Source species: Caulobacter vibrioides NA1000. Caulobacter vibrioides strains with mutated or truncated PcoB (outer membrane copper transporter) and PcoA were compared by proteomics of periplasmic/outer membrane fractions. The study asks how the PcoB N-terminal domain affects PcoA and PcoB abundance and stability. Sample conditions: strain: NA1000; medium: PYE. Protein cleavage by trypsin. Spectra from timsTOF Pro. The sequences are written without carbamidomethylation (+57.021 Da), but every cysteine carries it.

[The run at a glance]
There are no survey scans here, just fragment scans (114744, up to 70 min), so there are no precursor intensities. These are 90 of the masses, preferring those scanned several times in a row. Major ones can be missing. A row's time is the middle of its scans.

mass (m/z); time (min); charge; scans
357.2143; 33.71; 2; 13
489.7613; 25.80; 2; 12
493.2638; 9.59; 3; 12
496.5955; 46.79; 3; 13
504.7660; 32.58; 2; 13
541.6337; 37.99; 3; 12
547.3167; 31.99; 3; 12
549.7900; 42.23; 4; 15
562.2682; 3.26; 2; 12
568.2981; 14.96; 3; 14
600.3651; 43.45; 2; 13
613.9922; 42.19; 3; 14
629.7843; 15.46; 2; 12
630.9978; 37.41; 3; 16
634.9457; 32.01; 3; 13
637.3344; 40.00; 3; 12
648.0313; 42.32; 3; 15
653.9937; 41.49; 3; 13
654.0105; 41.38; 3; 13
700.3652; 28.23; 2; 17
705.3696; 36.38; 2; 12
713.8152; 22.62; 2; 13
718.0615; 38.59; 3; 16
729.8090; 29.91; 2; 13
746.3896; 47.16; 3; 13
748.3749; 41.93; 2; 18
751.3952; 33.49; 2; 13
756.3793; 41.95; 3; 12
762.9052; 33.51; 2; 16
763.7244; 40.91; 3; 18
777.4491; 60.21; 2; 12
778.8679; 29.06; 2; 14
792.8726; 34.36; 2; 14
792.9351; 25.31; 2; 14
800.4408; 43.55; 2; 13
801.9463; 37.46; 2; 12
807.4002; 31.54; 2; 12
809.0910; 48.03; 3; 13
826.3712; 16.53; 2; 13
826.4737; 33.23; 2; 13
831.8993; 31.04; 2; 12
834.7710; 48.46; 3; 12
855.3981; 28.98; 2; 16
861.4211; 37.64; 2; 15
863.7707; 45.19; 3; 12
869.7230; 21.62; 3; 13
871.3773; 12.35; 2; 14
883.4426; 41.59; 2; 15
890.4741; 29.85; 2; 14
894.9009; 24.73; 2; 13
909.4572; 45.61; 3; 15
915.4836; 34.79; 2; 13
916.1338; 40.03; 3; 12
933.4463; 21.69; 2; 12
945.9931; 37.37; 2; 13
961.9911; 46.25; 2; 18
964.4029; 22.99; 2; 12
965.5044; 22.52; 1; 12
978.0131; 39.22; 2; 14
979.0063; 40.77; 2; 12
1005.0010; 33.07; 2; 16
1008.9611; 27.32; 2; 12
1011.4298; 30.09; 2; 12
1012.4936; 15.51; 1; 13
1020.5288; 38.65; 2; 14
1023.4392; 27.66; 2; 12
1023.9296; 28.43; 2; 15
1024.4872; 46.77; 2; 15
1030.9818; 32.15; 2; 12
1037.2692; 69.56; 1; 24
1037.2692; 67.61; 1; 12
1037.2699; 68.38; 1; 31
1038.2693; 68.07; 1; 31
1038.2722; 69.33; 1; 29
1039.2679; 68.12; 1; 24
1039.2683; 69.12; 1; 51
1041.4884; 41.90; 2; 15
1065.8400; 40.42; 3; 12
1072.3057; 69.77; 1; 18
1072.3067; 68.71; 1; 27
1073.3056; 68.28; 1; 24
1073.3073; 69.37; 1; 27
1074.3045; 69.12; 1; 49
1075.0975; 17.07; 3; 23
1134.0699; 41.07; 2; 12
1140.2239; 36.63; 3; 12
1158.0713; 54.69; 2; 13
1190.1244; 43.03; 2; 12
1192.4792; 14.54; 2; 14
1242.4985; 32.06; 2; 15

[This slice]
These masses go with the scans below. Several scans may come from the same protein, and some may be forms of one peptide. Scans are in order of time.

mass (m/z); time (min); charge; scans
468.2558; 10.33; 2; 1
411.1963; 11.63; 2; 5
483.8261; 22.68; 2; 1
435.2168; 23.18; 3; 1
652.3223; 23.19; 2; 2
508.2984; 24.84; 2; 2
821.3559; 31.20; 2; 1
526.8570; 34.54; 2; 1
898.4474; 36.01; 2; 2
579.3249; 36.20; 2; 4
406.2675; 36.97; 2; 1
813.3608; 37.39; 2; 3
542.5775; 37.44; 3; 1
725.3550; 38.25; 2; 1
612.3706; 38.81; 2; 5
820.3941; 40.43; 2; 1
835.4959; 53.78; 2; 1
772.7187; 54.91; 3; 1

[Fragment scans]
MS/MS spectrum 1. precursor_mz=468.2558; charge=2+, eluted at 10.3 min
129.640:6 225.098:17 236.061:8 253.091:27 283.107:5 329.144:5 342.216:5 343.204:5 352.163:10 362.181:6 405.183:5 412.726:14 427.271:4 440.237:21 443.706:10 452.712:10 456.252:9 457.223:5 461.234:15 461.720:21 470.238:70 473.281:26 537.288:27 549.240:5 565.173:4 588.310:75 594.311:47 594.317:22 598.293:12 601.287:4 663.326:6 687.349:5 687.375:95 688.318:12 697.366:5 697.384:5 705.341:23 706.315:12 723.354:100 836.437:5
Rank 1: VIEGPGAHR
Reliability: firm
Source protein: Molybdenum cofactor sulfurase related protein (CCNA_00915, A0A0H3C6N0)
Ion assignments: 362.181: y(7)^2; 440.237: y(4); 537.288: y(5); 594.311: y(6); 705.341: y(7)-H2O; 723.354: y(7); 836.437: y(8)

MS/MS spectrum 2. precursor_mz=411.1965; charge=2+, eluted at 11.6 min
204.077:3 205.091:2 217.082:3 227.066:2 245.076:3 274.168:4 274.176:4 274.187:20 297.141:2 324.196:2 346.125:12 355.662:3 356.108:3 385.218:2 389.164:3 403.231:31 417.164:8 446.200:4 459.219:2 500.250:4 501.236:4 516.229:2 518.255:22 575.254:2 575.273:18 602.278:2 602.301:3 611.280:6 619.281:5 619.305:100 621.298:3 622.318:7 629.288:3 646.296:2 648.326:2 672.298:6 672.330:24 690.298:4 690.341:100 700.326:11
Rank 1: MATDEVR
Reliability: firm
Source protein: Translation initiation factor IF-2 (infB, Q9AC25)
Ion assignments: 217.082: internal-TD; 227.066: internal-DE-H2O; 245.076: internal-DE; 274.187: y(2); 346.125: internal-TDE; 385.218: y(3)-H2O; 403.231: y(3); 417.164: internal-ATDE; 500.250: y(4)-H2O; 518.255: y(4); 602.278: y(5)-NH3; 619.305: y(5); 672.330: y(6)-H2O; 690.341: y(6)

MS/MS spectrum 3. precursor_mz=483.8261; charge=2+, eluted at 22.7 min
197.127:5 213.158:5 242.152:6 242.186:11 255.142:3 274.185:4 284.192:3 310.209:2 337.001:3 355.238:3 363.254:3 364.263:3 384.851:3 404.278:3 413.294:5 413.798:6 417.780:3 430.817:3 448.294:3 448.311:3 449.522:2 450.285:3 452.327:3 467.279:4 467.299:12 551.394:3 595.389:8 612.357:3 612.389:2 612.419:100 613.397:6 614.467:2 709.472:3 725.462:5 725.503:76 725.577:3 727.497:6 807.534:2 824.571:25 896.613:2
Rank 1: AAVLKPIVR
Reliability: firm
Source protein: Molybdenum cofactor sulfurase related protein (CCNA_00915, A0A0H3C6N0)
Ion assignments: 213.158: internal-VL; 242.152: b(3); 242.186: internal-LK; 274.185: y(2); 355.238: b(4); 363.254: y(6)^2; 404.278: y(7)-NH3^2; 448.311: y(8)^2; 452.327: internal-LKPI; 467.299: y(4)-NH3; 595.389: y(5)-NH3; 612.419: y(5); 725.503: y(6); 807.534: y(7)-NH3; 824.571: y(7)

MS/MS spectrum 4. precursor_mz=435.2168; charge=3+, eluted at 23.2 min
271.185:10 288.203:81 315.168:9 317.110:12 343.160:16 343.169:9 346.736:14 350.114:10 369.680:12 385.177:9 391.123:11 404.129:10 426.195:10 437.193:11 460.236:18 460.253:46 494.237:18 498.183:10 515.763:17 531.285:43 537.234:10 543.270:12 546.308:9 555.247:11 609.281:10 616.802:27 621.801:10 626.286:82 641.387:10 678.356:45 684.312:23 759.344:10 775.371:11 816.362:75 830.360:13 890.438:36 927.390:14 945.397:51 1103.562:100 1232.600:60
Rank 1: AEGRPDFAGDLR
Reliability: firm
Source protein: Molybdenum cofactor sulfurase related protein (CCNA_00915, A0A0H3C6N0)
Ion assignments: 288.203: y(2); 460.253: y(4); 494.237: b(5)-NH3; 531.285: y(5); 543.270: y(10)-H2O^2; 616.802: y(11)^2; 626.286: b(6); 678.356: y(6); 775.371: y(7)-H2O; 890.438: y(8); 1103.562: y(10); 1232.600: y(11)

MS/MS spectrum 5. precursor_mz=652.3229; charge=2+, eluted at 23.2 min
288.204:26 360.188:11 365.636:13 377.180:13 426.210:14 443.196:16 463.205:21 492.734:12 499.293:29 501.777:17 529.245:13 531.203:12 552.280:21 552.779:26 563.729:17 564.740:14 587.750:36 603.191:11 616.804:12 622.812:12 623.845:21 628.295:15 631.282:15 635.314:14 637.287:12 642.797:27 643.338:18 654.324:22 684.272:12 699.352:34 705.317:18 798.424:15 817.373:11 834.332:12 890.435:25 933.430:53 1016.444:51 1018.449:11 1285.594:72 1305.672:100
The same neutral mass as scan 4, at another charge and at about the same time. The peaks in common include that scan's y(2), y(8) and y(11)^2.
Rank 1: AEGRPDFAGDLR
Reliability: good
Source protein: Molybdenum cofactor sulfurase related protein (CCNA_00915, A0A0H3C6N0)
Ion assignments: 288.204: y(2); 552.280: y(10)^2; 552.779: y(10)^2 iso1; 616.804: y(11)^2; 890.435: y(8); 1016.444: b(10)

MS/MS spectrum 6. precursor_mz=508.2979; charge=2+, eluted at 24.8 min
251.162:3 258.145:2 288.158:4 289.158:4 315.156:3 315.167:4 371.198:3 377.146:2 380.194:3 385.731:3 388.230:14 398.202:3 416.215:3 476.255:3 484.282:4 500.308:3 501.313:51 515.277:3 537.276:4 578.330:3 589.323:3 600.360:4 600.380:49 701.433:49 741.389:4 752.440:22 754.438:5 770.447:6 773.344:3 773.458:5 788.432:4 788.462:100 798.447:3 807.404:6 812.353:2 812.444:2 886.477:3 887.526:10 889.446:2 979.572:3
Rank 1: GAVSTVLVNR
Reliability: firm
Source protein: Translation initiation factor IF-2 (infB, Q9AC25)
Ion assignments: 258.145: internal-AVS; 289.158: y(2); 315.167: b(4); 371.198: y(3)-NH3; 385.731: y(7)-H2O^2; 388.230: y(3); 398.202: b(5)-H2O; 416.215: b(5); 484.282: y(4)-NH3; 501.313: y(4); 515.277: b(6); 600.380: y(5); 701.433: y(6); 770.447: y(7)-H2O; 788.462: y(7); 887.526: y(8)

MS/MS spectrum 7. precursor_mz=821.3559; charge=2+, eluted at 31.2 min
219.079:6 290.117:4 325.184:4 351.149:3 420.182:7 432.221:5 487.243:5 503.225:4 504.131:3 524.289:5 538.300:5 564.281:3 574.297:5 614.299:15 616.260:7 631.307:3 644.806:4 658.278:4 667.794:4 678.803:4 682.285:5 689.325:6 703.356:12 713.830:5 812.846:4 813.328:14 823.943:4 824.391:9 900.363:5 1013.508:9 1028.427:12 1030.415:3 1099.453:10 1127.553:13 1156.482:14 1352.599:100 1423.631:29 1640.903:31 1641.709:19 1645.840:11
Rank 1: SMAPVGAGASMADMM(ox)AK
Reliability: tentative
Lower-ranked matches: SMAPVGAGASMADM(ox)MAK (tentative)
Source protein: Translation initiation factor IF-2 (infB, Q9AC25)
Ion assignments (first sequence): 219.079: b(2); 290.117: b(3); 325.184: internal-APVG; 614.299: b(7); 667.794: y(14)-H2O^2; 682.285: y(6); 812.846: precursor-NH3^2; 813.328: y(7); 900.363: y(8); 1028.427: y(10); 1099.453: y(11); 1156.482: y(12); 1352.599: y(14); 1423.631: y(15); 1641.709: precursor

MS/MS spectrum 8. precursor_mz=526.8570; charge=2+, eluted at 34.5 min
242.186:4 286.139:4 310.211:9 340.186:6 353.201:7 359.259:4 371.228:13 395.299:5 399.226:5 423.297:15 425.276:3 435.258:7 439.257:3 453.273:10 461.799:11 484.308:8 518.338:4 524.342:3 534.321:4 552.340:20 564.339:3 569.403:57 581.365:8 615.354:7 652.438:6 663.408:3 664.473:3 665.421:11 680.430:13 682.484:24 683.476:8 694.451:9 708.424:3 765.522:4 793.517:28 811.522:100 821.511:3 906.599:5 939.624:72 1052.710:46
Rank 1: LKELPLVIK
Reliability: firm
Source protein: Translation initiation factor IF-2 (infB, Q9AC25)
Ion assignments: 242.186: b(2); 310.211: internal-PLV; 340.186: internal-ELP; 359.259: y(3); 371.228: b(3); 423.297: internal-LPLV; 453.273: internal-ELPL; 461.799: y(8)-NH3^2; 484.308: b(4); 518.338: precursor-NH3^2; 564.339: b(5)-NH3; 569.403: y(5); 581.365: b(5); 682.484: y(6); 694.451: b(6); 765.522: a(7); 793.517: b(7); 811.522: y(7); 906.599: b(8); 939.624: y(8); 1052.710: precursor

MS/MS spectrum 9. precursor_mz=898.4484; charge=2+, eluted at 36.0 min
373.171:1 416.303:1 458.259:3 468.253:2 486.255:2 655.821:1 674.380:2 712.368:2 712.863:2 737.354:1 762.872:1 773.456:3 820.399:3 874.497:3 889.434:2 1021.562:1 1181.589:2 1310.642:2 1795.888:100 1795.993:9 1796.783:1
Rank 1: VGDTIECFTVEEIKR
Reliability: firm
Source protein: Translation initiation factor IF-2 (infB, Q9AC25)
Ion assignments: 373.171: b(4); 416.303: y(3); 458.259: a(5); 468.253: b(5)-H2O; 486.255: b(5); 655.821: y(10)^2; 674.380: y(5); 712.368: y(11)^2; 712.863: y(11)^2 iso1; 773.456: y(6); 820.399: y(13)^2; 874.497: y(7); 889.434: precursor-H2O^2; 1021.562: y(8); 1181.589: y(9); 1310.642: y(10); 1795.888: precursor

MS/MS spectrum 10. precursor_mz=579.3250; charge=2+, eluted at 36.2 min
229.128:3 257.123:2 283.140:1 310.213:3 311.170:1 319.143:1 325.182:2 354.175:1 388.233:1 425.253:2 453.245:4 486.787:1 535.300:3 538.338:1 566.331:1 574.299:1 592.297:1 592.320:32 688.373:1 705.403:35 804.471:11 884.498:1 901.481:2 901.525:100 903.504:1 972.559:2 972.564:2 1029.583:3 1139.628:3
Rank 1: GAGAPVIGFNVR
Reliability: firm
Source protein: Translation initiation factor IF-2 (infB, Q9AC25)
Ion assignments: 229.128: a(4); 257.123: b(4); 310.213: internal-PVI; 319.143: internal-GFN; 354.175: b(5); 388.233: y(3); 425.253: a(6); 453.245: b(6); 486.787: y(9)^2; 535.300: y(4); 538.338: a(7); 566.331: b(7); 592.320: y(5); 688.373: y(6)-NH3; 705.403: y(6); 804.471: y(7); 884.498: y(8)-NH3; 901.525: y(8); 972.564: y(9); 1029.583: y(10)

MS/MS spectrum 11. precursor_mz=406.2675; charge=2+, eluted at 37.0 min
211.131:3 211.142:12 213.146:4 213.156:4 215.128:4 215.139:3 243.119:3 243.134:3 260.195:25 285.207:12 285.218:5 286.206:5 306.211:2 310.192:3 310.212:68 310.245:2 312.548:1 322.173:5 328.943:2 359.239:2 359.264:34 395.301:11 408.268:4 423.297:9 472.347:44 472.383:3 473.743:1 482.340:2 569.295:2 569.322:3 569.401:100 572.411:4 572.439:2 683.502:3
Relative to scan 8, the neutral mass is about 241.18 Da lighter. The peaks in common include scan 8's y(3) and y(5). Shifted by that mass: scan 8's b(4) to 243.134 (b(2) here).
Rank 1: ELPLVIK
Reliability: firm
Source protein: Translation initiation factor IF-2 (infB, Q9AC25)
Ion assignments: 211.142: internal-LP; 215.139: a(2); 243.134: b(2); 260.195: y(2); 285.207: y(5)^2; 310.212: internal-PLV; 322.173: b(3)-H2O; 359.264: y(3); 423.297: internal-LPLV; 472.347: y(4); 569.401: y(5)

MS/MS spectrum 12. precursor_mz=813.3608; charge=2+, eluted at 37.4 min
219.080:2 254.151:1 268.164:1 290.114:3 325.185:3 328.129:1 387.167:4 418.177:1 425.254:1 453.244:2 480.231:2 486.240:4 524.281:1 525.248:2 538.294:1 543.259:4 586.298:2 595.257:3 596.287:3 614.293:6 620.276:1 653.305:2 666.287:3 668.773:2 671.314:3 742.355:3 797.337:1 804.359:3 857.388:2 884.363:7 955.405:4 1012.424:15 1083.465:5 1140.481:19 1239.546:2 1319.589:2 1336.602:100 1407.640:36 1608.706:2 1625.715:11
Rank 1: SMAPVGAGASMADMMAK
Reliability: firm
Source protein: Translation initiation factor IF-2 (infB, Q9AC25)
Ion assignments: 219.080: b(2); 254.151: internal-PVG; 268.164: internal-APV; 290.114: b(3); 325.185: internal-APVG; 387.167: b(4); 453.244: internal-PVGAGA; 480.231: y(4); 486.240: b(5); 525.248: b(6)-H2O; 543.259: b(6); 586.298: a(7); 595.257: y(5); 596.287: b(7)-H2O; 614.293: b(7); 620.276: y(13)^2; 653.305: b(8)-H2O; 666.287: y(6); 671.314: b(8); 742.355: b(9); 797.337: y(7); 804.359: precursor-H2O^2; 884.363: y(8); 955.405: y(9); 1012.424: y(10); 1083.465: y(11); 1140.481: y(12); 1239.546: y(13); 1319.589: y(14)-NH3; 1336.602: y(14); 1407.640: y(15); 1625.715: precursor

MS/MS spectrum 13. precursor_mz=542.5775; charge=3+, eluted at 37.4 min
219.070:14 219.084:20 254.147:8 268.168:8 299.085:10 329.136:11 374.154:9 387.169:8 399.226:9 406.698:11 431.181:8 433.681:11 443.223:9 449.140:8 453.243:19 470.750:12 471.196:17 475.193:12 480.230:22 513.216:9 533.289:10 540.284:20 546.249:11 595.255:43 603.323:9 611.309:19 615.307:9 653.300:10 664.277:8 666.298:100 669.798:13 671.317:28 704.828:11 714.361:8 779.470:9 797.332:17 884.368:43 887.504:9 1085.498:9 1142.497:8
Same neutral mass as scan 12, at another charge and at about the same time. The peaks in common include scan 12's b(4), b(8), y(4), y(5), y(6), y(7) and y(8).
Rank 1: SMAPVGAGASMADMMAK
Reliability: good
Source protein: Translation initiation factor IF-2 (infB, Q9AC25)
Ion assignments: 387.169: b(4); 433.681: y(8)-H2O^2; 453.243: internal-PVGAGA; 480.230: y(4); 595.255: y(5); 653.300: b(8)-H2O; 666.298: y(6); 671.317: b(8); 797.332: y(7); 884.368: y(8)

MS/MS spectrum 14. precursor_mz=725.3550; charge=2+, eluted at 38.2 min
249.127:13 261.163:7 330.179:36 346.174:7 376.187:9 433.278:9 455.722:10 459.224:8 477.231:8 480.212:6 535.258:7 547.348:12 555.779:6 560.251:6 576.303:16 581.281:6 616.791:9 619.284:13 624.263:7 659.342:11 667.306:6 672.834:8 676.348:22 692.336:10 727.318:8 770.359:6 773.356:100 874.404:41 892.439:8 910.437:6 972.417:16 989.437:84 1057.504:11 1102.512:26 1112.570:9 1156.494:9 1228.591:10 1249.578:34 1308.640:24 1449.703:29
Rank 1: VTFLDTPGHAAFSS
Reliability: firm
Source protein: Translation initiation factor IF-2 (infB, Q9AC25)
Ion assignments: 330.179: b(3)-H2O; 376.187: internal-FLD; 477.231: internal-TFLD; 555.779: b(11)^2; 576.303: b(5); 581.281: internal-PGHAAF; 619.284: y(6); 659.342: b(6)-H2O; 672.834: b(13)^2; 773.356: y(8); 874.404: y(9); 989.437: y(10); 1102.512: y(11); 1249.578: y(12); 1449.703: precursor

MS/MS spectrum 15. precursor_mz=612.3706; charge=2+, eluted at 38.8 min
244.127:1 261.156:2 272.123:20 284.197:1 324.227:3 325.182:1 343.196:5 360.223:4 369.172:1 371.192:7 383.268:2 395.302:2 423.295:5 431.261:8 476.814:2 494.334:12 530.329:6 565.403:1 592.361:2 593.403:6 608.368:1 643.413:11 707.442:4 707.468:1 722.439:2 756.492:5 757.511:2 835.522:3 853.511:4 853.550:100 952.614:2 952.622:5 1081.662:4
Rank 1: AAEVPIIVAVNK
Reliability: firm
Source protein: Translation initiation factor IF-2 (infB, Q9AC25)
Ion assignments: 244.127: a(3); 261.156: y(2); 272.123: b(3); 284.197: internal-IVA; 324.227: internal-PII; 343.196: y(3)-NH3; 360.223: y(3); 371.192: b(4); 383.268: internal-IVAV; 423.295: internal-VPII; 431.261: y(4); 476.814: y(9)^2; 494.334: internal-PIIVA; 530.329: y(5); 593.403: internal-PIIVAV; 643.413: y(6); 756.492: y(7); 853.550: y(8); 952.622: y(9); 1081.662: y(10)

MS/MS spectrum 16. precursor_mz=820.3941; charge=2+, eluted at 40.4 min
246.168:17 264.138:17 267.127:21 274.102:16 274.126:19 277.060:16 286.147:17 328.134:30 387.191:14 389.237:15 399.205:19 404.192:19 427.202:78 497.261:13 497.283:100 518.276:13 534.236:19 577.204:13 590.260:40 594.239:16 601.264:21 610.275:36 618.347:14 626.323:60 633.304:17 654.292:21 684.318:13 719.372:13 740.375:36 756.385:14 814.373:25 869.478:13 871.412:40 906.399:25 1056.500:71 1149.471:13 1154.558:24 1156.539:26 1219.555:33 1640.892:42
Rank 1: VGDTIECFTVEEIK
Reliability: tentative
Source protein: Translation initiation factor IF-2 (infB, Q9AC25), if the peptide is right
Ion assignments: 389.237: y(3); 518.276: y(4); 1154.558: y(9)

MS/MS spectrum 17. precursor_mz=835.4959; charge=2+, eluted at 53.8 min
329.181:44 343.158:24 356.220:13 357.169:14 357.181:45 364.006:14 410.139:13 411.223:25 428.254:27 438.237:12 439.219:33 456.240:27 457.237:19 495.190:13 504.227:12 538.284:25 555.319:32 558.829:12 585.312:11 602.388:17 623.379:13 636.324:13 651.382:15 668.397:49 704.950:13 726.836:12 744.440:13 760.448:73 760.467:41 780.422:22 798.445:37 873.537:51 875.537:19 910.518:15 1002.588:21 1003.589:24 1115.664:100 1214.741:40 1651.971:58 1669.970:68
Rank 1: QDIVVLELGTLQTLK
Reliability: good
Source protein: Translation initiation factor IF-2 (infB, Q9AC25)
Ion assignments: 329.181: a(3); 356.220: internal-LEL; 357.181: b(3); 438.237: b(4)-H2O; 439.219: b(4)-NH3; 456.240: b(4); 538.284: b(5)-NH3; 555.319: b(5); 602.388: y(5); 651.382: b(6)-NH3; 668.397: b(6); 704.950: y(13)-H2O^2; 760.448: y(7); 780.422: b(7)-NH3; 873.537: y(8); 910.518: b(8); 1002.588: y(9); 1003.589: y(9) iso1; 1115.664: y(10); 1214.741: y(11); 1669.970: precursor

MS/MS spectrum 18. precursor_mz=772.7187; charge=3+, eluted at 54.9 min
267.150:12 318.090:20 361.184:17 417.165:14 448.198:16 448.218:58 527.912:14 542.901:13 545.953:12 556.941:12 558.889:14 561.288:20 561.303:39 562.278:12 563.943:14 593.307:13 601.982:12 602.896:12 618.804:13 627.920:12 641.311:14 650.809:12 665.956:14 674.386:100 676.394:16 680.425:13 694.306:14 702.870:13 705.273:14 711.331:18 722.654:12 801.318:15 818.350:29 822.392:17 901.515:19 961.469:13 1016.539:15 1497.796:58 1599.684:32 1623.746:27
Rank 1: no peptide assigned
A peptide near this m/z would explain some peaks: DSDVSNSLPDGVLDNILISDAR (3+, m/z 772.38): 361.184: y(3); 417.165: b(4); 448.218: y(4); 561.303: y(5); 674.386: y(6); 705.273: b(7); 818.350: b(8); 901.515: y(8); 1016.539: y(9); 1497.796: y(14)

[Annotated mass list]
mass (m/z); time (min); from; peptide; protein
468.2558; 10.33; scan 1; VIEGPGAHR; Molybdenum cofactor sulfurase related protein (A0A0H3C6N0)
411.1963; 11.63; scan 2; MATDEVR; infB
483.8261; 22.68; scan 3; AAVLKPIVR; Molybdenum cofactor sulfurase related protein (A0A0H3C6N0)
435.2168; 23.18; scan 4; AEGRPDFAGDLR; Molybdenum cofactor sulfurase related protein (A0A0H3C6N0)
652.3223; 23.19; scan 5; AEGRPDFAGDLR; Molybdenum cofactor sulfurase related protein (A0A0H3C6N0)
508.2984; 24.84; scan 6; GAVSTVLVNR; infB
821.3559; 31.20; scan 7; SMAPVGAGASMADMM(ox)AK (site uncertain); infB
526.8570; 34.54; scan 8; LKELPLVIK; infB
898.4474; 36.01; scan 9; VGDTIECFTVEEIKR; infB
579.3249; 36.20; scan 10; GAGAPVIGFNVR; infB
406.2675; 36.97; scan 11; ELPLVIK; infB
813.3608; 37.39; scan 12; SMAPVGAGASMADMMAK; infB
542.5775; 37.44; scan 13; SMAPVGAGASMADMMAK; infB
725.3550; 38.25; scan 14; VTFLDTPGHAAFSS; infB
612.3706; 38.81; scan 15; AAEVPIIVAVNK; infB
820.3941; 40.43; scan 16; VGDTIECFTVEEIK (uncertain); infB, if the peptide is right
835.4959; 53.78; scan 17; QDIVVLELGTLQTLK; infB
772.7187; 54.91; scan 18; no label; -

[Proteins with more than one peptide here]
- Scans 1, 3, 4 and 5: 3 peptides of Molybdenum cofactor sulfurase related protein (CCNA_00915, A0A0H3C6N0). These scans cover residues 87-98, 124-132 and 194-202 of its 253 residues.
- Scans 2, 6, 7, 8, 9, 10, 11, 12, 13, 14, 15 and 17: 10 peptides of Translation initiation factor IF-2 (infB, Q9AC25). These scans cover residues 557-570, 605-616, 696-705, 782-798, 804-812, 829-835, 856-867, 951-965 and 992-1006 of its 1009 residues. Scan 16 may belong here too.